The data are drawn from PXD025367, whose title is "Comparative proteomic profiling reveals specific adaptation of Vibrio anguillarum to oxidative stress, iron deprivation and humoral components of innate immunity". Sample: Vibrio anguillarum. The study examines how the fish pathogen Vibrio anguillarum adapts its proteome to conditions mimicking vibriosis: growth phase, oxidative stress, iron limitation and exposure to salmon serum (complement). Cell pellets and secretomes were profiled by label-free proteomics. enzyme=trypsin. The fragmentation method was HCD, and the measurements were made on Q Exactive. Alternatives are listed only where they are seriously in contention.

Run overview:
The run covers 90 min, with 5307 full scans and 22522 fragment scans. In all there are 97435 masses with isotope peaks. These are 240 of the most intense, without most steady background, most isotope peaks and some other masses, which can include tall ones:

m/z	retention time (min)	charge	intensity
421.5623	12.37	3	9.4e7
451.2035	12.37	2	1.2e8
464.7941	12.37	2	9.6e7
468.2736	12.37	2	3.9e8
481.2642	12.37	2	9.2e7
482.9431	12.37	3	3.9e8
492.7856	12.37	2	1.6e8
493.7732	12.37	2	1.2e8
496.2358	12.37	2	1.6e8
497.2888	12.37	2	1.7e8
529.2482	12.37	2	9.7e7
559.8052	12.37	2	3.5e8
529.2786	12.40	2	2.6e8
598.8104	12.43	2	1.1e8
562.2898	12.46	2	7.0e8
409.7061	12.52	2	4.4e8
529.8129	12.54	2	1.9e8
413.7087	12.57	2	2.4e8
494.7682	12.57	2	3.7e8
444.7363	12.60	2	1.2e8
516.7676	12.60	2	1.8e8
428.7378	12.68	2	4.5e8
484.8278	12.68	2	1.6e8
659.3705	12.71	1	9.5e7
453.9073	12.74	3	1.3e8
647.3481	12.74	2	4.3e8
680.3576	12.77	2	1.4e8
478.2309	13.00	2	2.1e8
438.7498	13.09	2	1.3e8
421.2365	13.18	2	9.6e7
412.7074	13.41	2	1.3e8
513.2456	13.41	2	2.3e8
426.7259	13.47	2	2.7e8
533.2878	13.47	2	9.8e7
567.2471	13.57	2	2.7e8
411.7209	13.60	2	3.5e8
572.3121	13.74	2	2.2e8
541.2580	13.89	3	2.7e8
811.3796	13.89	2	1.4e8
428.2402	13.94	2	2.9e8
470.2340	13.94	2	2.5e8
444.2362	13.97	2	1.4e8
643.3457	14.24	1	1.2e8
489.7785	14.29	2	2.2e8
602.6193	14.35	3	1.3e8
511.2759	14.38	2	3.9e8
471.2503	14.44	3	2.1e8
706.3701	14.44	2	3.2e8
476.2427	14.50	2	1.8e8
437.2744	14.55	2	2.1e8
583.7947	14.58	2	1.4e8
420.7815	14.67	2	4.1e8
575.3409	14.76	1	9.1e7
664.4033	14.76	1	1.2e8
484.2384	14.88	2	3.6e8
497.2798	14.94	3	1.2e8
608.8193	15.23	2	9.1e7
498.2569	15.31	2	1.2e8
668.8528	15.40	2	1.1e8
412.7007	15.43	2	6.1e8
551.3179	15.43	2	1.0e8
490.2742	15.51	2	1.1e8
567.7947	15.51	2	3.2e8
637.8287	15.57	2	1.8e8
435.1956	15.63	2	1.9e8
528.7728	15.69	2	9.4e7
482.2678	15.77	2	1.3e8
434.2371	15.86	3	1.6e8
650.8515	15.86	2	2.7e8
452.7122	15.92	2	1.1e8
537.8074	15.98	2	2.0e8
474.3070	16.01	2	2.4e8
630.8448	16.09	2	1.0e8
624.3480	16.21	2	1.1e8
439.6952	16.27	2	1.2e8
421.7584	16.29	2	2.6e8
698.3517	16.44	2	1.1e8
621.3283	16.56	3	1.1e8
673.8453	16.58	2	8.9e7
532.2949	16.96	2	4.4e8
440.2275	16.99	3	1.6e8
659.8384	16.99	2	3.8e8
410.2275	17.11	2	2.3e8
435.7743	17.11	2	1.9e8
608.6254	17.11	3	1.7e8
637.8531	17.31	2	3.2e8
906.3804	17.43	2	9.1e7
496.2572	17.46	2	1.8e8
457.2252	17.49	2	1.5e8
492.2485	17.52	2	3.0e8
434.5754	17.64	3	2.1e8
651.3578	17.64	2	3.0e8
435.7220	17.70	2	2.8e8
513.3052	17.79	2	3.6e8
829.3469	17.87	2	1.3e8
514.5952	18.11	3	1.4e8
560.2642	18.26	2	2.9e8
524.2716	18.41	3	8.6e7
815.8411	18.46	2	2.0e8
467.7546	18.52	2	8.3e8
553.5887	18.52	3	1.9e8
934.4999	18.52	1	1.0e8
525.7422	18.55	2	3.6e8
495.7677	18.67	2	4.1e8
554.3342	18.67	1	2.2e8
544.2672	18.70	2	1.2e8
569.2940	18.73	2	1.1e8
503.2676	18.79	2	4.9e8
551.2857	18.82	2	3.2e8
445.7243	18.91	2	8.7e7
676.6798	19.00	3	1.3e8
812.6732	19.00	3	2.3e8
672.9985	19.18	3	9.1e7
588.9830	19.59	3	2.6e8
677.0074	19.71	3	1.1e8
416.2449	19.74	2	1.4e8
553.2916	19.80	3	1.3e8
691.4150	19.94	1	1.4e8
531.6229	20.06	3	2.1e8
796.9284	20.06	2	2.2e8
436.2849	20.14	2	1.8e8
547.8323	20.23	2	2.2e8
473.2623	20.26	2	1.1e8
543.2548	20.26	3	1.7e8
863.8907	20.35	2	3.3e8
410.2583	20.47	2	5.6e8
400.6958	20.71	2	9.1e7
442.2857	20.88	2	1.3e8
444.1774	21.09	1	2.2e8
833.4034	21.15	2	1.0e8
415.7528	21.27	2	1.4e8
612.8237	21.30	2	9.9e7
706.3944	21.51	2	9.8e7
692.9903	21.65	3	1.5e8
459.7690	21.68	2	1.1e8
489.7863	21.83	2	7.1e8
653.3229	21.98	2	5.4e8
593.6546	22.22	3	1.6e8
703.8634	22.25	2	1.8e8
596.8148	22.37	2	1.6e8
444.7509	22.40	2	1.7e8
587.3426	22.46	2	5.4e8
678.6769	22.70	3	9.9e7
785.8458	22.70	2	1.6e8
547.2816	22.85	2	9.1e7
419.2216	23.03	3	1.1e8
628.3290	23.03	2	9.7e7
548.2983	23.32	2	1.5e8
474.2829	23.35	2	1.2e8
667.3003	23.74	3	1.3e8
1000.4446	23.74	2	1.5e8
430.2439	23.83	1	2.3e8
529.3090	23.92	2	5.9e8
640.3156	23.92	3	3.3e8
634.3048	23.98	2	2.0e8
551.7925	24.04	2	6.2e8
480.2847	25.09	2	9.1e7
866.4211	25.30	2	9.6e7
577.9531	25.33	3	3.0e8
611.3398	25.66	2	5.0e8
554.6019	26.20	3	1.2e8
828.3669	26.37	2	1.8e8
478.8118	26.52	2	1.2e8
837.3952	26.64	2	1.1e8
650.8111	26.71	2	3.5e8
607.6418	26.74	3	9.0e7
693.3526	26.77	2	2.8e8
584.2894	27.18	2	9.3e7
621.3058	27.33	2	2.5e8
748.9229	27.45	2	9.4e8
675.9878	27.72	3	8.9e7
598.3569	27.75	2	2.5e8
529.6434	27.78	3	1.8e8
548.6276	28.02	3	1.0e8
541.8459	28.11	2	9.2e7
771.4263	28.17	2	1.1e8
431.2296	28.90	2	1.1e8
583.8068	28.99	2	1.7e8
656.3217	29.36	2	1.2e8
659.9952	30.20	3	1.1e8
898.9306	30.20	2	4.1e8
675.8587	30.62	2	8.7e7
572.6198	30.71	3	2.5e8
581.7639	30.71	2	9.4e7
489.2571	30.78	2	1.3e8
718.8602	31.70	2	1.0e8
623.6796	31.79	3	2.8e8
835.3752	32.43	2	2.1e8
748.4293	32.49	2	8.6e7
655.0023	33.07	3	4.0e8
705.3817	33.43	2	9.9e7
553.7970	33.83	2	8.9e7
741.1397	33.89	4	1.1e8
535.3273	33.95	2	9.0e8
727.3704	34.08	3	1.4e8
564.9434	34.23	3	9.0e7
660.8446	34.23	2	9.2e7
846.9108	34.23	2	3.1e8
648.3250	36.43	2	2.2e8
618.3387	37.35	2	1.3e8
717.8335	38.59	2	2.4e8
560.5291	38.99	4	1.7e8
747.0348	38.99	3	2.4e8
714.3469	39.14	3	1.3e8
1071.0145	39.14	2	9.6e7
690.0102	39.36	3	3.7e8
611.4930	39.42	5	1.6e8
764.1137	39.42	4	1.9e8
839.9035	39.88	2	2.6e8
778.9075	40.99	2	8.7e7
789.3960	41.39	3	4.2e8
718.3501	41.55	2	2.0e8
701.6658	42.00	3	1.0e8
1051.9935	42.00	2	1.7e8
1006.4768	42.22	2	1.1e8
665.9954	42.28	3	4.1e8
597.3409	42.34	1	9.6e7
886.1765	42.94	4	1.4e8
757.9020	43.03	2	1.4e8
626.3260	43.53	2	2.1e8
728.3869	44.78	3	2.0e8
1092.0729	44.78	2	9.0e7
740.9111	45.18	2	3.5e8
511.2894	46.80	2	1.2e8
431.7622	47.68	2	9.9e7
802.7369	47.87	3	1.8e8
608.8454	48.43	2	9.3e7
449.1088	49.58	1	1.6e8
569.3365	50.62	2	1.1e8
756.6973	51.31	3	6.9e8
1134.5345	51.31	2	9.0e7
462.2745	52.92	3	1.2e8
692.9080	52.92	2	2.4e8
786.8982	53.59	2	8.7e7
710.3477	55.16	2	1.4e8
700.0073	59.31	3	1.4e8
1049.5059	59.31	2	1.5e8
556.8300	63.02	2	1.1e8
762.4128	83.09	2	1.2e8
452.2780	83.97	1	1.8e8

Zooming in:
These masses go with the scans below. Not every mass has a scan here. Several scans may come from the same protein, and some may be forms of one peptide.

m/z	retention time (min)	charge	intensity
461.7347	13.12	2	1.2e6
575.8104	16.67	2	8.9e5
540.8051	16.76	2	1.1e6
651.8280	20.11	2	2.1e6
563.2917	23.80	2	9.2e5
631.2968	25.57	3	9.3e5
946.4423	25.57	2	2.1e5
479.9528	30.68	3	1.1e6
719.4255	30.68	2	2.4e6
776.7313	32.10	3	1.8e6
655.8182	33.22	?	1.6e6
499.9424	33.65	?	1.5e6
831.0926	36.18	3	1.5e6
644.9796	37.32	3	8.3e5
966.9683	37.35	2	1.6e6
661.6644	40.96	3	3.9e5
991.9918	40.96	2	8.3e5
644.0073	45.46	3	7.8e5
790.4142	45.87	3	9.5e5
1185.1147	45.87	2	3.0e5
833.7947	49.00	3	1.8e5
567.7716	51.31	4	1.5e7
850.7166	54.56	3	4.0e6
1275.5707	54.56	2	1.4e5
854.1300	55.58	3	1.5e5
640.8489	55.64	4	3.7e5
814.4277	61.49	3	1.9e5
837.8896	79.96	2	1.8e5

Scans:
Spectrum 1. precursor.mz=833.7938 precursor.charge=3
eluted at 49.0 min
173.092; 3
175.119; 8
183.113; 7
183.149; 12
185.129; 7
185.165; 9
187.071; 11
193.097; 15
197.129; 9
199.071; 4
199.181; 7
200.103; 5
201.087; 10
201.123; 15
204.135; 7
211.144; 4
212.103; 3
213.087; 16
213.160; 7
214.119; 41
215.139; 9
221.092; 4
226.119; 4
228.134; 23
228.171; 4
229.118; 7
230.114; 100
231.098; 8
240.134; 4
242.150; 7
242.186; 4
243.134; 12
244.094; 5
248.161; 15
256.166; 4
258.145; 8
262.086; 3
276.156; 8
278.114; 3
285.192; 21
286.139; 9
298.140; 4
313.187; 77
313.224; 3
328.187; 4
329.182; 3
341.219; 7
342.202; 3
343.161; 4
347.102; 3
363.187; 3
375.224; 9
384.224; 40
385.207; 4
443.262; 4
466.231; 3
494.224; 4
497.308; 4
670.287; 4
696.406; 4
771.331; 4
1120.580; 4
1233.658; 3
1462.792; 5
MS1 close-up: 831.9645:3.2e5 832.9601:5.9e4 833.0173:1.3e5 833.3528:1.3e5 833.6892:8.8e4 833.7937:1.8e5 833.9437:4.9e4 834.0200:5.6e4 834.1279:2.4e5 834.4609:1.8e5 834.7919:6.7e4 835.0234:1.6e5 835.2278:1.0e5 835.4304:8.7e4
Annotation:
276.156: y2
375.224: y3
696.406: y6
1120.580: y10
1233.658: y11
214.119: b2
313.187: b3
384.224: b4
497.308: b5
258.145: y2-H2O
285.192: a3
228.134: int(GVA)
242.150: int(AIG)
286.139: int(GLD)
329.182: int(AIGS)
341.219: int(GVAI)
342.202: int(LDL)
343.161: int(GGLD)
Hits:
* [Carbamyl]-IGVAIGSGIGGLDLIETGHHALVEK (low)
Protein: 3-oxoacyl-[acyl-carrier-protein] synthase 2 (fabF, A0A191W7R4), if the peptide is right

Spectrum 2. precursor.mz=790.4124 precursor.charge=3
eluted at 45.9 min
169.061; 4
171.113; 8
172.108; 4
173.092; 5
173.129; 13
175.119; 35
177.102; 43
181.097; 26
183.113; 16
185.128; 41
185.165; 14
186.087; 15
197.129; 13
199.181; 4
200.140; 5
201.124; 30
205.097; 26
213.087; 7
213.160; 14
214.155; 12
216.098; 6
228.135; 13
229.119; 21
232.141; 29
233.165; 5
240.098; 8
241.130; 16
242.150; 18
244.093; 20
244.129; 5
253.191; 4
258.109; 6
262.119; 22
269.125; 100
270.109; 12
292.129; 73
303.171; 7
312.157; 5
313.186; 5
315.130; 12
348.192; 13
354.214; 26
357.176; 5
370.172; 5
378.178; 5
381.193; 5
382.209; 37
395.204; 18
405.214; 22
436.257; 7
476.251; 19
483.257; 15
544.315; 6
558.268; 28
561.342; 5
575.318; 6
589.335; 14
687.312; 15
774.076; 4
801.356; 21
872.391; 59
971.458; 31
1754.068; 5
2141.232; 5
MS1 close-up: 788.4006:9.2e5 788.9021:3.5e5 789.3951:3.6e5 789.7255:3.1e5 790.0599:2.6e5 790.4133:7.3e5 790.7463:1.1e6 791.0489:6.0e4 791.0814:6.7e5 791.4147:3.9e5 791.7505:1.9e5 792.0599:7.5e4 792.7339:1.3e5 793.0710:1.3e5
Annotation:
175.119: y1
232.141: y2
395.204: y3
558.268: y4
687.312: y5
801.356: y6
872.391: y7
971.458: y8
185.128: b2
348.192: b3
476.251: b4
589.335: b5
378.178: y3-NH3
561.342: a5
269.125: int(PGN)
315.130: int(ANE)
370.172: int(TPGN)
382.209: int(PGNL)
405.214: int(LYQ)
Hits:
* ALYQIVEVTPGNLVANEYYGR (high)
Protein: DUF3466 family protein (EAY07_11140, A0AAW4AGV2)

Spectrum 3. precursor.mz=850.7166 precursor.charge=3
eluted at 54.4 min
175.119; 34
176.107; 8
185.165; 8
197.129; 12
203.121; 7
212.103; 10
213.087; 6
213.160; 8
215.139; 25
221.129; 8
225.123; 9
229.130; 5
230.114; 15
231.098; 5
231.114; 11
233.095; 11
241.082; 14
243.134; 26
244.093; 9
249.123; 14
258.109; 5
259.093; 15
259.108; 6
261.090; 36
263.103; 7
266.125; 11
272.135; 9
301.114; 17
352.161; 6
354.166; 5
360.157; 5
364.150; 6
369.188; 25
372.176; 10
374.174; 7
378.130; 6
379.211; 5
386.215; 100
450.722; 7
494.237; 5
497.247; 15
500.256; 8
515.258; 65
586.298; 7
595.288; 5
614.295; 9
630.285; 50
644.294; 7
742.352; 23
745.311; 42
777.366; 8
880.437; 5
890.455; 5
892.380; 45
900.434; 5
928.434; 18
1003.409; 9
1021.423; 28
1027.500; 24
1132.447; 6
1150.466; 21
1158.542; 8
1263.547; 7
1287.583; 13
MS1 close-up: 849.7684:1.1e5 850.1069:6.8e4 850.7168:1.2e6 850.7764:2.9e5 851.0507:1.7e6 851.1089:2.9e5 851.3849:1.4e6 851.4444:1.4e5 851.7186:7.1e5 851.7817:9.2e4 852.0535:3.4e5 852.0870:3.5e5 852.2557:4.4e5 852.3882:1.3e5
Annotation:
175.119: y1
386.215: y3
515.258: y4
630.285: y5
745.311: y6
892.380: y7
1021.423: y8
1150.466: y9
1263.547: y10
249.123: b2
364.150: b3
614.295: b5
742.352: b6
928.434: b7
1027.500: b8
1158.542: b9
1287.583: b10
644.294: b10++
272.135: y2-NH3
369.188: y3-NH3
497.247: y4-H2O
1003.409: y8-H2O
1132.447: y9-H2O
231.114: b2-H2O
221.129: a2
586.298: a5
900.434: a7
212.103: int(PN)
215.139: int(EL-CO)
225.123: int(EL-H2O)
231.098: int(EE-CO)
233.095: int(ME-CO)
241.082: int(EE-H2O)
243.134: int(EL)
259.093: int(EE)
261.090: int(ME)
263.103: int(FD)
266.125: int(HQ)
354.166: int(ELE-H2O)
360.157: int(VME)
372.176: int(ELE)
374.174: int(MEL)
378.130: int(FDD)
379.211: int(LHQ)
494.237: int(DLHQ)
Hits:
* FTDLHQWVMELEEFDDEPNR (high)
Protein: Fe-S assembly protein IscX (iscX, A0AAW4B376)

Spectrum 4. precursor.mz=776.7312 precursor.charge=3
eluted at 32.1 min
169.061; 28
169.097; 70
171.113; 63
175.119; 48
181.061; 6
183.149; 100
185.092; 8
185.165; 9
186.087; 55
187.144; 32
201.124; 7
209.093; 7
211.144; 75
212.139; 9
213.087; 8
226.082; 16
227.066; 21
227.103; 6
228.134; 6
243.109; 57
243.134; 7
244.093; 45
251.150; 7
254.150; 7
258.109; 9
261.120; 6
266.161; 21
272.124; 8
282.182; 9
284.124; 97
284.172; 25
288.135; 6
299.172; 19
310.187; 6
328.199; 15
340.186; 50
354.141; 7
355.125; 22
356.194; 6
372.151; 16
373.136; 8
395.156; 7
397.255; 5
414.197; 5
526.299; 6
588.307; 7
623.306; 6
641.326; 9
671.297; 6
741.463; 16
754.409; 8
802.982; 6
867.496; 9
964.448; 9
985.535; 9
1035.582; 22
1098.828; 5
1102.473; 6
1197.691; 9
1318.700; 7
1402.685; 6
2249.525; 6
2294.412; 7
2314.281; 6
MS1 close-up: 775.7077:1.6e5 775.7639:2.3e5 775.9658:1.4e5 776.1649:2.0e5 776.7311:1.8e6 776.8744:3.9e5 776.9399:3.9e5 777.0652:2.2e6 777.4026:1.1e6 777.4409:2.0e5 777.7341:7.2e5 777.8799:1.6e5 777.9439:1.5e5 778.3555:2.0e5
Annotation:
284.172: y2
397.255: y3
526.299: y4
641.326: y5
754.409: y6
867.496: y7
1035.582: y9
1318.700: y12
171.113: b2
299.172: b3
414.197: b4
671.297: b6
266.161: y2-H2O
Hits:
* AVQDQEPLEPADPALLDELHK (high)
Protein: Chemotaxis protein CheA (EAY07_04180, A0AAW4ACA0)

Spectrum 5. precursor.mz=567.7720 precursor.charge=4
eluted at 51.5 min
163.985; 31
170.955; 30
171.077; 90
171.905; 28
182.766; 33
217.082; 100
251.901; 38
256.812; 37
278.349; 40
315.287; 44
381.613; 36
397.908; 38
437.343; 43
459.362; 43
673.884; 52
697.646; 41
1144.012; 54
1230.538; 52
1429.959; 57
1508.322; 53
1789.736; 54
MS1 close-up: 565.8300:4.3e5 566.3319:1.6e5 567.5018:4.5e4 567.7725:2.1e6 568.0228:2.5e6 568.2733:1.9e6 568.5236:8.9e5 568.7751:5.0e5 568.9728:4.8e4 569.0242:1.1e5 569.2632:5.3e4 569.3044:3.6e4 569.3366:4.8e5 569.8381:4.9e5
Annotation: no ion series assigned
Hits: unidentified

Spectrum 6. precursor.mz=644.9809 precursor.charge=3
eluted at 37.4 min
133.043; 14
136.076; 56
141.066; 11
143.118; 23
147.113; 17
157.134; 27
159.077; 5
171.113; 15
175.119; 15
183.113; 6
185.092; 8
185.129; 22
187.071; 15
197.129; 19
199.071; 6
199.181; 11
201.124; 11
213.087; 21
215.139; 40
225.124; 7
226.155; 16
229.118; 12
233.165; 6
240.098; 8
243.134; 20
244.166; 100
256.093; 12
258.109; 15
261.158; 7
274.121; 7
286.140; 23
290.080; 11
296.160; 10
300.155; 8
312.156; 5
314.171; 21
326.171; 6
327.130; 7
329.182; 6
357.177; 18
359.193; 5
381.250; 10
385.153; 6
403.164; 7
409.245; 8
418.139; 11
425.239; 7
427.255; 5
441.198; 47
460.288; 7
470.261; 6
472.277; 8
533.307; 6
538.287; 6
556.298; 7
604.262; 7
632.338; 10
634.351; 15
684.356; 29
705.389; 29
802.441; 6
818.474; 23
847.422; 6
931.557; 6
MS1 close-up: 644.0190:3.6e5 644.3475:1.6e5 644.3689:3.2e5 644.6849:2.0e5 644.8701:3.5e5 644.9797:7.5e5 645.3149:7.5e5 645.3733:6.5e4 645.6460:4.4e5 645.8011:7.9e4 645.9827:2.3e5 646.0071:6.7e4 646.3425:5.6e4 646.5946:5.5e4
Annotation:
147.113: y1
244.166: y2
359.193: y3
472.277: y4
684.356: y6
847.422: y7
243.134: b2
314.171: b3
427.255: b4
556.298: b5
226.155: y2-H2O
225.124: b2-H2O
296.160: b3-H2O
409.245: b4-H2O
538.287: b5-H2O
215.139: a2
326.171: int(PDI)
385.153: int(ELC[Carbamidomethyl]-H2O)
403.164: int(ELC[Carbamidomethyl])
418.139: int(C[Carbamidomethyl]EQ)
441.198: int(PDID)
133.043: imm C(cam)
136.076: imm Y
Hits:
* EIAIELC[Carbamidomethyl]EQYPDIDPK (high)
Protein: Fe-S assembly protein IscX (iscX, A0AAW4B376)

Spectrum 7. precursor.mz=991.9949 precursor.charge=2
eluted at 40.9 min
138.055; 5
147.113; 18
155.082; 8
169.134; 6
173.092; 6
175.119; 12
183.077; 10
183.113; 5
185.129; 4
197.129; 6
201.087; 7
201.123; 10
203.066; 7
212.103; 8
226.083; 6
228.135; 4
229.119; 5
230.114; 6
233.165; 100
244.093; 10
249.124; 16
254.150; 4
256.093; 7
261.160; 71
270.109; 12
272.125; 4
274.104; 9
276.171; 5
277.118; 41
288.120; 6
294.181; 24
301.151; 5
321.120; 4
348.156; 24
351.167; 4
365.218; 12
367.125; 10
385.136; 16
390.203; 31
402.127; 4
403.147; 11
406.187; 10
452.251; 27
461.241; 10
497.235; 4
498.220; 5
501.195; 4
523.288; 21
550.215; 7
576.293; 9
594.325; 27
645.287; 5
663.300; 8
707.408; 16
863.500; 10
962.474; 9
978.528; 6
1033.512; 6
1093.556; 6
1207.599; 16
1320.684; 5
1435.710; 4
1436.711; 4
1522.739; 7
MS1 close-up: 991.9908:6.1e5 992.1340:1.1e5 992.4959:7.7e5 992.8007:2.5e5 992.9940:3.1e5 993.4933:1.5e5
Annotation:
147.113: y1
294.181: y2
365.218: y3
452.251: y4
523.288: y5
594.325: y6
707.408: y7
863.500: y9
978.528: y10
1093.556: y11
1207.599: y12
1320.684: y13
1435.710: y14
1522.739: y15
261.160: b2
390.203: b3
461.241: b4
663.300: b6
276.171: y2-H2O
645.287: b6-H2O
233.165: a2
173.092: int(EA-CO)
183.077: int(EA-H2O)
185.129: int(IA)
201.087: int(EA)
201.123: int(DI-CO)
203.066: int(SD)
212.103: int(AAS-H2O)
228.135: int(IN)
229.119: int(DI)
230.114: int(AAS)
249.124: int(FE-CO)
256.093: int(ASD-H2O)
270.109: int(EAS-H2O)
272.125: int(DGV)
274.104: int(ASD)
277.118: int(FE)
288.120: int(EAS)
301.151: int(AASA)
348.156: int(FEA)
402.127: int(NDDG)
403.147: int(EASD)
1436.711: y14 13C
Hits:
* IFEASDINDDGVIAASAFK (high)
Protein: DUF3466 family protein (EAY07_11140, A0AAW4AGV2)
Another precursor seems to contribute: ENGLTPVLC[Carbamidomethyl]IGESEAQNEAGETVAVC[Carbamidomethyl]AR (3+), giving y1 175.119, b2 244.093, y3 406.187, y5 576.293, y9 962.474, y10 1033.512

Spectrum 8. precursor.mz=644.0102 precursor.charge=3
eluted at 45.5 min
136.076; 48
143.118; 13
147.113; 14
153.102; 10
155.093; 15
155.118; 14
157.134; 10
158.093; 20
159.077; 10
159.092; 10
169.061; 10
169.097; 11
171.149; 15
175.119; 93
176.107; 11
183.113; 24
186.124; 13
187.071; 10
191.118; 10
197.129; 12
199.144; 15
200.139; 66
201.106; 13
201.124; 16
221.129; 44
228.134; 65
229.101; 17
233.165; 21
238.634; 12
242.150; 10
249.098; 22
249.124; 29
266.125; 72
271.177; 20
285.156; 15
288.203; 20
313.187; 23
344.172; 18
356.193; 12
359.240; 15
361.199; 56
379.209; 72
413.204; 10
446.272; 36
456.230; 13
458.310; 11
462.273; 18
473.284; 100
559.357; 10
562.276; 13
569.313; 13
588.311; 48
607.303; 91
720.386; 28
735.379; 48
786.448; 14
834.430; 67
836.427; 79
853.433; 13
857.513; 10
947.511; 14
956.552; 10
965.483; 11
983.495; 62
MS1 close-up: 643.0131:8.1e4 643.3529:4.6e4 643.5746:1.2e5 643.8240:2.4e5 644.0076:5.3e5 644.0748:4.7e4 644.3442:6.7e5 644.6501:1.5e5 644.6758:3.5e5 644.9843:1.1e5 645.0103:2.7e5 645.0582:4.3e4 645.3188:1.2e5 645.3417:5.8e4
Annotation:
175.119: y1
288.203: y2
473.284: y4
588.311: y5
735.379: y6
836.427: y7
983.495: y8
266.125: b2
379.209: b3
238.634: b4++
607.303: b5
720.386: b6
834.430: b7
947.511: b8
158.093: y1-NH3
271.177: y2-NH3
965.483: y8-H2O
249.098: b2-NH3
361.199: b3-H2O
159.077: int(DA-CO)
187.071: int(DA)
200.139: int(IN-CO)
201.106: int(PM-CO)
221.129: int(FT-CO)
228.134: int(IN)
229.101: int(PM)
242.150: int(QL)
249.124: int(FT)
456.230: int(PMIN)
569.313: int(PMINI)
Hits:
* HQLPMINIFTFDANIR (fairly high)
Protein: Valine--tRNA ligase (valS, A0ABR9Z8G5)

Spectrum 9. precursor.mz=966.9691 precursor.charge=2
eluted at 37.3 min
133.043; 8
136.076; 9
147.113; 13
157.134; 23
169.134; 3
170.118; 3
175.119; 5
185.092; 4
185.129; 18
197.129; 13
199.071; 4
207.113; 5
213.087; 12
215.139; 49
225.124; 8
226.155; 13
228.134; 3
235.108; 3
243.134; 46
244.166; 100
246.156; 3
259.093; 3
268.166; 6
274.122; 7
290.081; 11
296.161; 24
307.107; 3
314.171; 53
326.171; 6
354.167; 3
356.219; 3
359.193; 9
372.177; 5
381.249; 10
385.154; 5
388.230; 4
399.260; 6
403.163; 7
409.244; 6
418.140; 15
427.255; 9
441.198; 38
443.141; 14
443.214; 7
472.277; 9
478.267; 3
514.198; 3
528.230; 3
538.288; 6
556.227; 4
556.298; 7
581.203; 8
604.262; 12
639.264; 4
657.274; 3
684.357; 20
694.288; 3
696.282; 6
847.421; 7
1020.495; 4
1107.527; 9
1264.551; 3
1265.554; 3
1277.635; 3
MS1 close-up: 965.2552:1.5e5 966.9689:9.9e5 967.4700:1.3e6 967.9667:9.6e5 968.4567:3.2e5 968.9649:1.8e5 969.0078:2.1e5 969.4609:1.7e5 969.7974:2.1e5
The same neutral mass as scan 6, in a different charge state and at about the same time. The peaks in common include that scan's b4, b5, y1, y2, y3, y4, y6 and y7.
Annotation:
147.113: y1
244.166: y2
359.193: y3
472.277: y4
684.357: y6
847.421: y7
1264.551: y10
243.134: b2
314.171: b3
427.255: b4
556.298: b5
226.155: y2-H2O
225.124: b2-H2O
296.161: b3-H2O
409.244: b4-H2O
538.288: b5-H2O
215.139: a2
399.260: a4
157.134: int(IA-CO)
185.092: int(PD-CO)
185.129: int(IA)
213.087: int(PD)
274.122: int(LC[Carbamidomethyl])
290.081: int(C[Carbamidomethyl]E)
326.171: int(PDI)
356.219: int(IEL)
385.154: int(ELC[Carbamidomethyl]-H2O)
403.163: int(ELC[Carbamidomethyl])
418.140: int(C[Carbamidomethyl]EQ)
441.198: int(PDID)
581.203: int(C[Carbamidomethyl]EQY)
133.043: imm C(cam)
136.076: imm Y
1265.554: y10 13C
Hits:
* EIAIELC[Carbamidomethyl]EQYPDIDPK (high)
Protein: Fe-S assembly protein IscX (iscX, A0AAW4B376)

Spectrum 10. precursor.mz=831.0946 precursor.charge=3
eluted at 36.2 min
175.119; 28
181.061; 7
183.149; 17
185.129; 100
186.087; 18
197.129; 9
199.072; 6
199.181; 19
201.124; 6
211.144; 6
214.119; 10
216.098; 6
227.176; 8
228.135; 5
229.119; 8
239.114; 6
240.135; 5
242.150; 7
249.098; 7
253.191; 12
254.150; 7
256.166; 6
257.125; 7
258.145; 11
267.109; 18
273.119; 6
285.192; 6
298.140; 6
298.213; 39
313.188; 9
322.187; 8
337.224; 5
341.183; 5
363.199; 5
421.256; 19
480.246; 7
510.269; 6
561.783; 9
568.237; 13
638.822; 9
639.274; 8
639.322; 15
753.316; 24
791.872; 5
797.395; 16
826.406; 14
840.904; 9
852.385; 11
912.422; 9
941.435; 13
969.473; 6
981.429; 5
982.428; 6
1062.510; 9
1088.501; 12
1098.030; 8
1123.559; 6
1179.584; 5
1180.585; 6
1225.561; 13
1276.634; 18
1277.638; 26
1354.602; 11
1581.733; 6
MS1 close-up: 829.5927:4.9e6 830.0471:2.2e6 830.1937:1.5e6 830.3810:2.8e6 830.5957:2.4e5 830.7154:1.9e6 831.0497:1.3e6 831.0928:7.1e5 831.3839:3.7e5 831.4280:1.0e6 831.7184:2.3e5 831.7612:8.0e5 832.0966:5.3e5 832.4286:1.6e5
Annotation:
175.119: y1
363.199: y3
510.269: y4
826.406: y7
941.435: y8
1088.501: y9
1225.561: y10
1354.602: y11
1581.733: y13
840.904: y14++
969.473: y17++
185.129: b2
298.213: b3
240.135: int(SGI-H2O)
242.150: int(LAG)
257.125: int(AGQ)
258.145: int(SGI)
273.119: int(GQS)
Hits:
* ALLAGQSGIVNIEHFDTTNFSTR (high)
Protein: 3-oxoacyl-[acyl-carrier-protein] synthase 2 (fabF, A0A191W7R4)
Another precursor seems to contribute: HETAEANVEC[Carbamidomethyl]APGPLDNFDVFR (3+), giving b2 267.109, y2 322.187, y3 421.256, b5 568.237, b6 639.274, b7 753.316, y6 797.395, b8 852.385, y7 912.422, b9 981.429, y10 1179.584, y11 1276.634

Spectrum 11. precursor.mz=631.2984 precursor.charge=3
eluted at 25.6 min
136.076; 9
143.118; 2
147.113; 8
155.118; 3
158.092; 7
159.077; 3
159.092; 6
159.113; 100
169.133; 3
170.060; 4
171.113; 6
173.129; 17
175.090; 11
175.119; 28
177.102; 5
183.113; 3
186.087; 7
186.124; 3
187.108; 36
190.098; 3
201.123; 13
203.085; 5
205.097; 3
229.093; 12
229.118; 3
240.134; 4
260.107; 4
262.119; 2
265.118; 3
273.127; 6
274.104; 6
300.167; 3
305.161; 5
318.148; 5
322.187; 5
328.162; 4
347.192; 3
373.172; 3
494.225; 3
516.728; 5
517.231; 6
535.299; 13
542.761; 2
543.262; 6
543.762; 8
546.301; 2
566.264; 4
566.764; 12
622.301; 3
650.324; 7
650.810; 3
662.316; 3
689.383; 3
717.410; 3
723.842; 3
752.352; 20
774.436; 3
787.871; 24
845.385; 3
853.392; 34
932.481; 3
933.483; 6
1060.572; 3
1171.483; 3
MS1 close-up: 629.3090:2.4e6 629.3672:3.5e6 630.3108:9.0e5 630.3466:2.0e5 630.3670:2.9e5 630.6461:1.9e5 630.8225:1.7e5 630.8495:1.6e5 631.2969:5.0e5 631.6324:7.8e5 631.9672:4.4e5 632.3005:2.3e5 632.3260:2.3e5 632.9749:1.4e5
Annotation:
175.119: y1
322.187: y2
535.299: y4
650.324: y5
542.761: y8++
723.842: y11++
752.352: y12++
787.871: y13++
853.392: y14++
187.108: b2
318.148: b3
158.092: y1-NH3
305.161: y2-NH3
159.113: a2
175.090: int(MA-CO)
177.102: int(GF-CO)
203.085: int(MA)
205.097: int(GF)
260.107: int(MAG)
262.119: int(FN)
265.118: int(TY)
136.076: imm Y
Hits:
* SVMAGFNTYRDDNVFR (high)
Protein: DUF3466 family protein (EAY07_11140, A0AAW4AGV2)

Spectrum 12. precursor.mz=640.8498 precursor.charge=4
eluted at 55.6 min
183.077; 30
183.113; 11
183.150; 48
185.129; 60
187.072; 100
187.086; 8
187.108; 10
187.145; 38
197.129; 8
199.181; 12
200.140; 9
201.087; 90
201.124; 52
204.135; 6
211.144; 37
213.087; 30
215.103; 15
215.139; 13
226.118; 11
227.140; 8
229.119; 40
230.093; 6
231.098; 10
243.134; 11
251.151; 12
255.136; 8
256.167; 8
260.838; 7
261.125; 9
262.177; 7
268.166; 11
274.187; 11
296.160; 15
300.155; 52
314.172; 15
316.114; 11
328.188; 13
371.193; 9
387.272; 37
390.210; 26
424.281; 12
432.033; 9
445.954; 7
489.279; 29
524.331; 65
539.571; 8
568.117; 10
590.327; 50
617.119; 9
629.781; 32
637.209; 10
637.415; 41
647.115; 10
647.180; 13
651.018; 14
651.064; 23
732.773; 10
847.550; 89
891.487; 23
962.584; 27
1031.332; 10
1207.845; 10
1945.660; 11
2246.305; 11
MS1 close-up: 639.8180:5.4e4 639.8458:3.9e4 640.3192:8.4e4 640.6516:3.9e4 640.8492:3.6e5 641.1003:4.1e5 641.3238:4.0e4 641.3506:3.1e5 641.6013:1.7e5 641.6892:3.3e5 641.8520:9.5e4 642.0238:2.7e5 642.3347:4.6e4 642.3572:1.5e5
Annotation:
274.187: y2
387.272: y3
524.331: y4
637.415: y5
847.550: y7
424.281: y7++
962.584: y8
187.072: b2
316.114: b3
256.167: int(ALA)
296.160: int(EAL-H2O)
300.155: int(VEA)
314.172: int(EAL)
371.193: int(ALAD)
Hits:
* GEETDLDKNLVEALADPLIHLVR (fairly high)
Protein: Chemotaxis protein CheA (EAY07_04180, A0AAW4ACA0)

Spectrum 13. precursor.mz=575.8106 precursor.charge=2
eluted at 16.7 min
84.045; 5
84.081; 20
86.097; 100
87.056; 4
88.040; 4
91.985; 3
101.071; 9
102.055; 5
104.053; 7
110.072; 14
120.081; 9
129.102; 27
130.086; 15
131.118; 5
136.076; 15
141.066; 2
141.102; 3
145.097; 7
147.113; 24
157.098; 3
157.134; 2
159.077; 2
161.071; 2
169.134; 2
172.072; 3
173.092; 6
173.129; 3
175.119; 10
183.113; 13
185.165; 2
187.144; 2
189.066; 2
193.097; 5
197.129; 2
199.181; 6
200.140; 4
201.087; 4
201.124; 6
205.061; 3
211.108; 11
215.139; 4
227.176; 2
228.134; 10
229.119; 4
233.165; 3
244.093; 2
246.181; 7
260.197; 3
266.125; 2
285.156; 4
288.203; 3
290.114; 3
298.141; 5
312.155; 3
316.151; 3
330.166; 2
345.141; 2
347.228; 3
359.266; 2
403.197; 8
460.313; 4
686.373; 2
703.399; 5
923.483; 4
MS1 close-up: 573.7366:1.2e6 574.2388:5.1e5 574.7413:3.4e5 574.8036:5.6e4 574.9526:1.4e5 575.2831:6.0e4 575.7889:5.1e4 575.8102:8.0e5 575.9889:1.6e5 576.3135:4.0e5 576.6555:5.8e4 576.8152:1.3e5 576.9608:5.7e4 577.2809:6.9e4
Annotation:
147.113: y1
246.181: y2
359.266: y3
460.313: y4
703.399: y6
923.483: y8
228.134: b2
285.156: b3
129.102: y1-H2O
130.086: y1-NH3
686.373: y6-NH3
211.108: b2-NH3
200.140: a2
172.072: int(NG)
187.144: int(TL-CO)
197.129: int(TL-H2O)
215.139: int(TL)
244.093: int(QD)
312.155: int(DTL-H2O)
330.166: int(DTL)
345.141: int(QDT)
84.045: imm Q-NH3
84.081: imm K-NH3
86.097: imm L/I
87.056: imm N
88.040: imm D
101.071: imm Q
136.076: imm Y
Hits:
* LNGYQDTLVK (high)
Protein: Valine--tRNA ligase (valS, A0ABR9Z8G5)

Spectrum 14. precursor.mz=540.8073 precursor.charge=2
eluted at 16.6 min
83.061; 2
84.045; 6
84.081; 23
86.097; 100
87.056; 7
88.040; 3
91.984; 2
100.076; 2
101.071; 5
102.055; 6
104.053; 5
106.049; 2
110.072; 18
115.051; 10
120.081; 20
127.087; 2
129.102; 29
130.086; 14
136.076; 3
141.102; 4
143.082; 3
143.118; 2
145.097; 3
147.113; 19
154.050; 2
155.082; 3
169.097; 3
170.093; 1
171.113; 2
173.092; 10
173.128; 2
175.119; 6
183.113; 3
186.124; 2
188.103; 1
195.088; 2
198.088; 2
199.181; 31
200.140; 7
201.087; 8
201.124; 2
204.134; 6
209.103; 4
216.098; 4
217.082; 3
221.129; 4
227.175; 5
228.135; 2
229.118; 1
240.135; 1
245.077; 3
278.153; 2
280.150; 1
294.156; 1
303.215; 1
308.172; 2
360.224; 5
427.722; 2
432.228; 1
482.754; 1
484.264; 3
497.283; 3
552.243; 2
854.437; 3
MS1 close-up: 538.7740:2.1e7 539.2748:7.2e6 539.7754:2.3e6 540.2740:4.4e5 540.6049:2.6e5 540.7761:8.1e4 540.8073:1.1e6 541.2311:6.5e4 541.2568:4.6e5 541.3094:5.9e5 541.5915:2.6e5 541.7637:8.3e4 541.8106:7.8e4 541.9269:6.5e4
Annotation:
147.113: y1
204.134: y2
360.224: y4
497.283: y5
854.437: y8
427.722: y8++
484.264: y9++
227.175: b2
129.102: y1-H2O
130.086: y1-NH3
186.124: y2-H2O
199.181: a2
195.088: int(HG)
201.124: int(LD-CO)
217.082: int(DE-CO)
229.118: int(LD)
245.077: int(DE)
294.156: int(HGV)
308.172: int(LHG)
84.045: imm E-H2O
84.081: imm K-NH3
86.097: imm L/I
88.040: imm D
102.055: imm E
110.072: imm H
Hits:
* LLDELHGVGK (high)
Protein: Chemotaxis protein CheA (EAY07_04180, A0AAW4ACA0)

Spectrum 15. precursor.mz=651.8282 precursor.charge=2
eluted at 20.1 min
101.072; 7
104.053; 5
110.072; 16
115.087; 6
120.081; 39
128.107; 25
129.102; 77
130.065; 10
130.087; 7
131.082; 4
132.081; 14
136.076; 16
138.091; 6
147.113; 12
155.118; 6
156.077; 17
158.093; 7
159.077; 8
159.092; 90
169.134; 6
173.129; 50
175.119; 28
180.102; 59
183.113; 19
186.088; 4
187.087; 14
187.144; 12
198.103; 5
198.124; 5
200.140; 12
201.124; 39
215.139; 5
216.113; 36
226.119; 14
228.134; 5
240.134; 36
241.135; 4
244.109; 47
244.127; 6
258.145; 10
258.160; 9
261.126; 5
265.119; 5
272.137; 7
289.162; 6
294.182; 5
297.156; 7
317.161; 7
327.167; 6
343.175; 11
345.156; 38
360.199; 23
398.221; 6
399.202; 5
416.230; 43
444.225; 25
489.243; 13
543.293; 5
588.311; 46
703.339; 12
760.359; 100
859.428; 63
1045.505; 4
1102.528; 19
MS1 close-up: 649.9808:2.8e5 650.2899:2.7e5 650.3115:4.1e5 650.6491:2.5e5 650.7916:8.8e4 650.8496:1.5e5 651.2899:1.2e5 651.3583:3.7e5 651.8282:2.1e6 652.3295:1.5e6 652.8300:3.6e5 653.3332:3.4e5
Annotation:
175.119: y1
289.162: y2
360.199: y3
489.243: y4
588.311: y5
703.339: y6
760.359: y7
859.428: y8
1045.505: y9
1102.528: y10
201.124: b2
258.145: b3
444.225: b4
543.293: b5
158.093: y1-NH3
272.137: y2-NH3
343.175: y3-NH3
183.113: b2-H2O
240.134: b3-H2O
173.129: a2
416.230: a4
131.082: int(TG-CO)
159.077: int(TG)
186.088: int(AN)
216.113: int(GW-CO)
244.109: int(GW)
345.156: int(TGW)
159.092: imm W
Hits:
* VTGWVGDVEANR (high)
Protein: DUF3466 family protein (EAY07_11140, A0AAW4AGV2)

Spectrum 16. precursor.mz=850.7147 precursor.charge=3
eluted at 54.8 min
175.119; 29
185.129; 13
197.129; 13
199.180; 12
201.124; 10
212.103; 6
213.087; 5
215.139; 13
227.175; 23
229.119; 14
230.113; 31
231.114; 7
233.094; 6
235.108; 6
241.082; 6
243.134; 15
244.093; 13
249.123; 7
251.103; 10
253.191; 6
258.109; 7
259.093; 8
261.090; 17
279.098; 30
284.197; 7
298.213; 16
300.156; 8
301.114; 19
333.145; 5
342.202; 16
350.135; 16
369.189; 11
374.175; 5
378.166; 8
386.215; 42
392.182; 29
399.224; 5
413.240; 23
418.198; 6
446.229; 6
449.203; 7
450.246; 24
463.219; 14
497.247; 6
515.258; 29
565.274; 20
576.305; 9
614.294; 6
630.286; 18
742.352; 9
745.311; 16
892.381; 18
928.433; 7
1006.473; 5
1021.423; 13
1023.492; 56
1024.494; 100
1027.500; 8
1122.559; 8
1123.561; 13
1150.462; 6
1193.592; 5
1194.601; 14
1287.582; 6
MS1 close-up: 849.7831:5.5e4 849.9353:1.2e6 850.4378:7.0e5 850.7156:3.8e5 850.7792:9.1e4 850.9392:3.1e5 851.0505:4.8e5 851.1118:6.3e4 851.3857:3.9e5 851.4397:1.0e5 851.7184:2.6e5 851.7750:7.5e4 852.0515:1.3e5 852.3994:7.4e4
The same precursor as scan 3 and at about the same time. Shared peaks include that scan's y1, y3, y4, y5, y6, y7, y8 and y9.
Annotation:
175.119: y1
386.215: y3
515.258: y4
630.286: y5
745.311: y6
892.381: y7
1021.423: y8
1150.462: y9
249.123: b2
614.294: b5
742.352: b6
928.433: b7
1027.500: b8
1287.582: b10
369.189: y3-NH3
497.247: y4-H2O
231.114: b2-H2O
374.175: int(MEL)
Hits:
* FTDLHQWVMELEEFDDEPNR (high)
Protein: Fe-S assembly protein IscX (iscX, A0AAW4B376)
Another precursor seems to contribute: YDLLAVPVFDDQFR (2+), giving b2 279.098, b3 392.182, y3 450.246, y4 565.274, b5 576.305, y8 1023.492, y9 1122.559, y10 1193.592

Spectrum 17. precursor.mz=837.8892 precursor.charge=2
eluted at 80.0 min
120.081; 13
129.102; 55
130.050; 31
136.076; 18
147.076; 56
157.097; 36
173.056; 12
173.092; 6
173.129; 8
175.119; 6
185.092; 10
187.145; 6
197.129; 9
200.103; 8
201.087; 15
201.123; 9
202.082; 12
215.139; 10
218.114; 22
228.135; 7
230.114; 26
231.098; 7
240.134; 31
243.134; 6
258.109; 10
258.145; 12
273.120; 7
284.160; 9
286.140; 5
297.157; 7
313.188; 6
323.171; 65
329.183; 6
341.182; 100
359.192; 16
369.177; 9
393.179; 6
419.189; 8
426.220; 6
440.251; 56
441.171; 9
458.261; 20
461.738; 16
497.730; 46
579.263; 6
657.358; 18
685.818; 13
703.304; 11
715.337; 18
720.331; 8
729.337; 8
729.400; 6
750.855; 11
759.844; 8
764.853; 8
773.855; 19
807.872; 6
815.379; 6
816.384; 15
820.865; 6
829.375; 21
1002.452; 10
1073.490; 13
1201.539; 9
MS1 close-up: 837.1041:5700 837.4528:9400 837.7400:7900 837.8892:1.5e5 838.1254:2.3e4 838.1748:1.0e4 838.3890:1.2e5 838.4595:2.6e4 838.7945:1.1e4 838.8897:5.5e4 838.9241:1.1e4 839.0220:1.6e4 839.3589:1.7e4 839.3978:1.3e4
Annotation: no ion series assigned
Hits: none found

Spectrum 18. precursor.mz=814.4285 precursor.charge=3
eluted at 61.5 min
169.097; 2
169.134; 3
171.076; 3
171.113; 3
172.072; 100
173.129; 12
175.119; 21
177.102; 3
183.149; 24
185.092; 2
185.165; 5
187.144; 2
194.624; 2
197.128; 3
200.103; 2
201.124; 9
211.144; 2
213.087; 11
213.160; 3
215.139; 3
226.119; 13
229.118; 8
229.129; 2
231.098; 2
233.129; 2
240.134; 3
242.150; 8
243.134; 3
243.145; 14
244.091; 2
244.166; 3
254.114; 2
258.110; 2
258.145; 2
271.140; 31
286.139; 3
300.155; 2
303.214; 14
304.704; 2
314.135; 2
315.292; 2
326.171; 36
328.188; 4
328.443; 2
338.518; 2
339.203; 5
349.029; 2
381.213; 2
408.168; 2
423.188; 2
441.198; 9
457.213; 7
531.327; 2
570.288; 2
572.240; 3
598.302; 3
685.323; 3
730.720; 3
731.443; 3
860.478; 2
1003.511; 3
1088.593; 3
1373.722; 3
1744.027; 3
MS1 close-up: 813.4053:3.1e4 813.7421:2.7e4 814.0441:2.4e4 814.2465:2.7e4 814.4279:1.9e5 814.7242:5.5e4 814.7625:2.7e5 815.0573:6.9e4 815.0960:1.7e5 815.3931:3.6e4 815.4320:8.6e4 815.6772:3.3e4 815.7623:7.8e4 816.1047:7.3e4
Annotation:
175.119: y1
303.214: y2
531.327: y4
731.443: y6
860.478: y7
1088.593: y9
1373.722: y12
172.072: b2
271.140: b3
254.114: b3-NH3
243.145: a3
171.113: int(GI)
173.129: int(SL-CO)
183.149: int(PI-CO)
185.092: int(DP-CO)
185.165: int(VL-CO)
201.124: int(SL)
211.144: int(PI)
213.087: int(DP)
213.160: int(VL)
215.139: int(LE-CO)
229.118: int(LD)
240.134: int(EK-H2O)
243.134: int(LE)
258.145: int(EK)
286.139: int(IDG)
326.171: int(LDP)
328.188: int(VLD)
441.198: int(DPID)
457.213: int(PIDM)
685.323: int(PIDMID)
Hits:
* GNVLDPIDMIDGIDLESLVEKR (fairly high)
Protein: Valine--tRNA ligase (valS, A0ABR9Z8G5)

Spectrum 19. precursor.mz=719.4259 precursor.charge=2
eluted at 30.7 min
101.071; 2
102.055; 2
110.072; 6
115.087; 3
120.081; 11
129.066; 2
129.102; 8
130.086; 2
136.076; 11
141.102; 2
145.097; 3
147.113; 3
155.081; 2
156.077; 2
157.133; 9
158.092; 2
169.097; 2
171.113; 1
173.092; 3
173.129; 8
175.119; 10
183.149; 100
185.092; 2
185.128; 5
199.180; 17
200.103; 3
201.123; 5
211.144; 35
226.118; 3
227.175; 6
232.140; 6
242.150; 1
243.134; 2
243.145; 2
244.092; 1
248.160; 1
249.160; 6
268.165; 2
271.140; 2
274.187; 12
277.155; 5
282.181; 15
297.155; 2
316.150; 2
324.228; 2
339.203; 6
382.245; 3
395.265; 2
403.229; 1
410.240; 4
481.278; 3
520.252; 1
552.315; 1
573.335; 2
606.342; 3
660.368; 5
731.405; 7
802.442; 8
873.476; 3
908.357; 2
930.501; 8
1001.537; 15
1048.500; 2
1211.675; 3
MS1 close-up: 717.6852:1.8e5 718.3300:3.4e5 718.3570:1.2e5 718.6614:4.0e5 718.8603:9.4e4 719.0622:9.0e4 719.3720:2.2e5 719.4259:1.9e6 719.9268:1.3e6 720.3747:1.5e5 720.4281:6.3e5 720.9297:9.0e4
Annotation:
175.119: y1
274.187: y2
403.229: y3
573.335: y5
660.368: y6
731.405: y7
802.442: y8
873.476: y9
930.501: y10
1001.537: y11
1211.675: y13
606.342: y13++
227.175: b2
324.228: b3
158.092: y1-NH3
199.180: a2
200.103: int(AGA)
242.150: int(IAG)
271.140: int(AGAA)
282.181: int(PIA)
339.203: int(PIAG)
395.265: int(IPIA)
410.240: int(PIAGA)
481.278: int(PIAGAA)
102.055: imm E
Hits:
* LIPIAGAAASGIEVR (high)
Protein: DUF3466 family protein (EAY07_11140, A0AAW4AGV2)

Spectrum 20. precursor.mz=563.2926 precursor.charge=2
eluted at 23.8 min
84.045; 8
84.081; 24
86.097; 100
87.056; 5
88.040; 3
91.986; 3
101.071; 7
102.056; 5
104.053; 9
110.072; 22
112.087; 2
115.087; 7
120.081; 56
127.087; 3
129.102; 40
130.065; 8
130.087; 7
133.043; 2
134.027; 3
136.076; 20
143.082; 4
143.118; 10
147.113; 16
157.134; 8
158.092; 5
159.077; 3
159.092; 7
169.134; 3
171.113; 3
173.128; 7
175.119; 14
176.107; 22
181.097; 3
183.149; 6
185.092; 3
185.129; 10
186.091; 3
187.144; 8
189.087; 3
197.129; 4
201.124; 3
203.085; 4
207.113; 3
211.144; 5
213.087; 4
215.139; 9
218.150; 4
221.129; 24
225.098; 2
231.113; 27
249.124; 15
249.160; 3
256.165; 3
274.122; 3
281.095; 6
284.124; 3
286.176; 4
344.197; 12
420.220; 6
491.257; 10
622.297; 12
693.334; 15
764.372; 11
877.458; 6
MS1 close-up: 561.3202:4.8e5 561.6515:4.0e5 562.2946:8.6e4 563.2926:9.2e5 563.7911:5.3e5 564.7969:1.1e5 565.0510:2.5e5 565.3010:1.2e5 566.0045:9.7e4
Annotation:
175.119: y1
420.220: y4
491.257: y5
622.297: y6
693.334: y7
764.372: y8
877.458: y9
249.124: b2
158.092: y1-NH3
231.113: b2-H2O
344.197: b3-H2O
221.129: a2
115.087: int(AA-CO)
143.082: int(AA)
157.134: int(LA-CO)
159.077: int(AS)
185.129: int(LA)
187.144: int(TL-CO)
189.087: int(ST)
197.129: int(TL-H2O)
203.085: int(AM)
215.139: int(TL)
256.165: int(LAA)
274.122: int(AAM)
286.176: int(TLA)
86.097: imm L/I
104.053: imm M
112.087: imm R-NH3
120.081: imm F
Hits:
* FTLAAMASTGR (high)
Protein: Valine--tRNA ligase (valS, A0ABR9Z8G5)

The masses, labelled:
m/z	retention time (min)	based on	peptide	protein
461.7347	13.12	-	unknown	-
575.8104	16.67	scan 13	LNGYQDTLVK	valS
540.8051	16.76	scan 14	LLDELHGVGK	Chemotaxis protein CheA (A0AAW4ACA0)
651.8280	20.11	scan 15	VTGWVGDVEANR	DUF3466 family protein (A0AAW4AGV2)
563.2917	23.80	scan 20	FTLAAMASTGR	valS
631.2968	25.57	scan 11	SVMAGFNTYRDDNVFR	DUF3466 family protein (A0AAW4AGV2)
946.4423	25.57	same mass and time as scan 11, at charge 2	SVMAGFNTYRDDNVFR	DUF3466 family protein (A0AAW4AGV2)
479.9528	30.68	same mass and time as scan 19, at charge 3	LIPIAGAAASGIEVR	DUF3466 family protein (A0AAW4AGV2)
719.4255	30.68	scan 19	LIPIAGAAASGIEVR	DUF3466 family protein (A0AAW4AGV2)
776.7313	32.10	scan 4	AVQDQEPLEPADPALLDELHK	Chemotaxis protein CheA (A0AAW4ACA0)
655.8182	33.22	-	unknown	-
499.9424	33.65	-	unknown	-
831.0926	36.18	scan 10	ALLAGQSGIVNIEHFDTTNFSTR	fabF
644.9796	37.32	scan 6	EIAIELC[Carbamidomethyl]EQYPDIDPK	iscX
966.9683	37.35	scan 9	EIAIELC[Carbamidomethyl]EQYPDIDPK	iscX
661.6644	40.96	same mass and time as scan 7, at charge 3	IFEASDINDDGVIAASAFK	DUF3466 family protein (A0AAW4AGV2)
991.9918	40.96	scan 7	IFEASDINDDGVIAASAFK	DUF3466 family protein (A0AAW4AGV2)
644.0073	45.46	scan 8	HQLPMINIFTFDANIR	valS
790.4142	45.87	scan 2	ALYQIVEVTPGNLVANEYYGR	DUF3466 family protein (A0AAW4AGV2)
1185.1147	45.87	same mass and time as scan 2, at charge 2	ALYQIVEVTPGNLVANEYYGR	DUF3466 family protein (A0AAW4AGV2)
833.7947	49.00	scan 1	[Carbamyl]-IGVAIGSGIGGLDLIETGHHALVEK (only a guess)	fabF, if the peptide is right
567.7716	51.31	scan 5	unknown	-
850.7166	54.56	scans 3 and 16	FTDLHQWVMELEEFDDEPNR	iscX
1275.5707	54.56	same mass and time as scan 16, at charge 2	FTDLHQWVMELEEFDDEPNR	iscX
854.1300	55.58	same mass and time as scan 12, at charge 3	GEETDLDKNLVEALADPLIHLVR	Chemotaxis protein CheA (A0AAW4ACA0)
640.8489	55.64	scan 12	GEETDLDKNLVEALADPLIHLVR	Chemotaxis protein CheA (A0AAW4ACA0)
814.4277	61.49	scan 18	GNVLDPIDMIDGIDLESLVEKR	valS
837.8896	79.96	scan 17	unknown	-

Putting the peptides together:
- Scans 2, 7, 11, 15 and 19: 5 peptides of DUF3466 family protein (EAY07_11140, A0AAW4AGV2). These scans cover residues 24-44, 316-327, 351-366, 541-559 and 585-599 of its 629 residues.
- Scans 3, 6, 9 and 16: 2 peptides of Fe-S assembly protein IscX (iscX, A0AAW4B376). These scans cover residues 8-23 and 27-46 of its 64 residues.
- Scans 4, 12 and 14: 3 peptides of Chemotaxis protein CheA (EAY07_04180, A0AAW4ACA0). These scans cover residues 105-125, 231-240 and 467-489 of its 764 residues.
- Scans 8, 13, 18 and 20: 4 peptides of Valine--tRNA ligase (valS, A0ABR9Z8G5). These scans cover residues 293-308, 560-581, 616-626 and 933-942 of its 953 residues.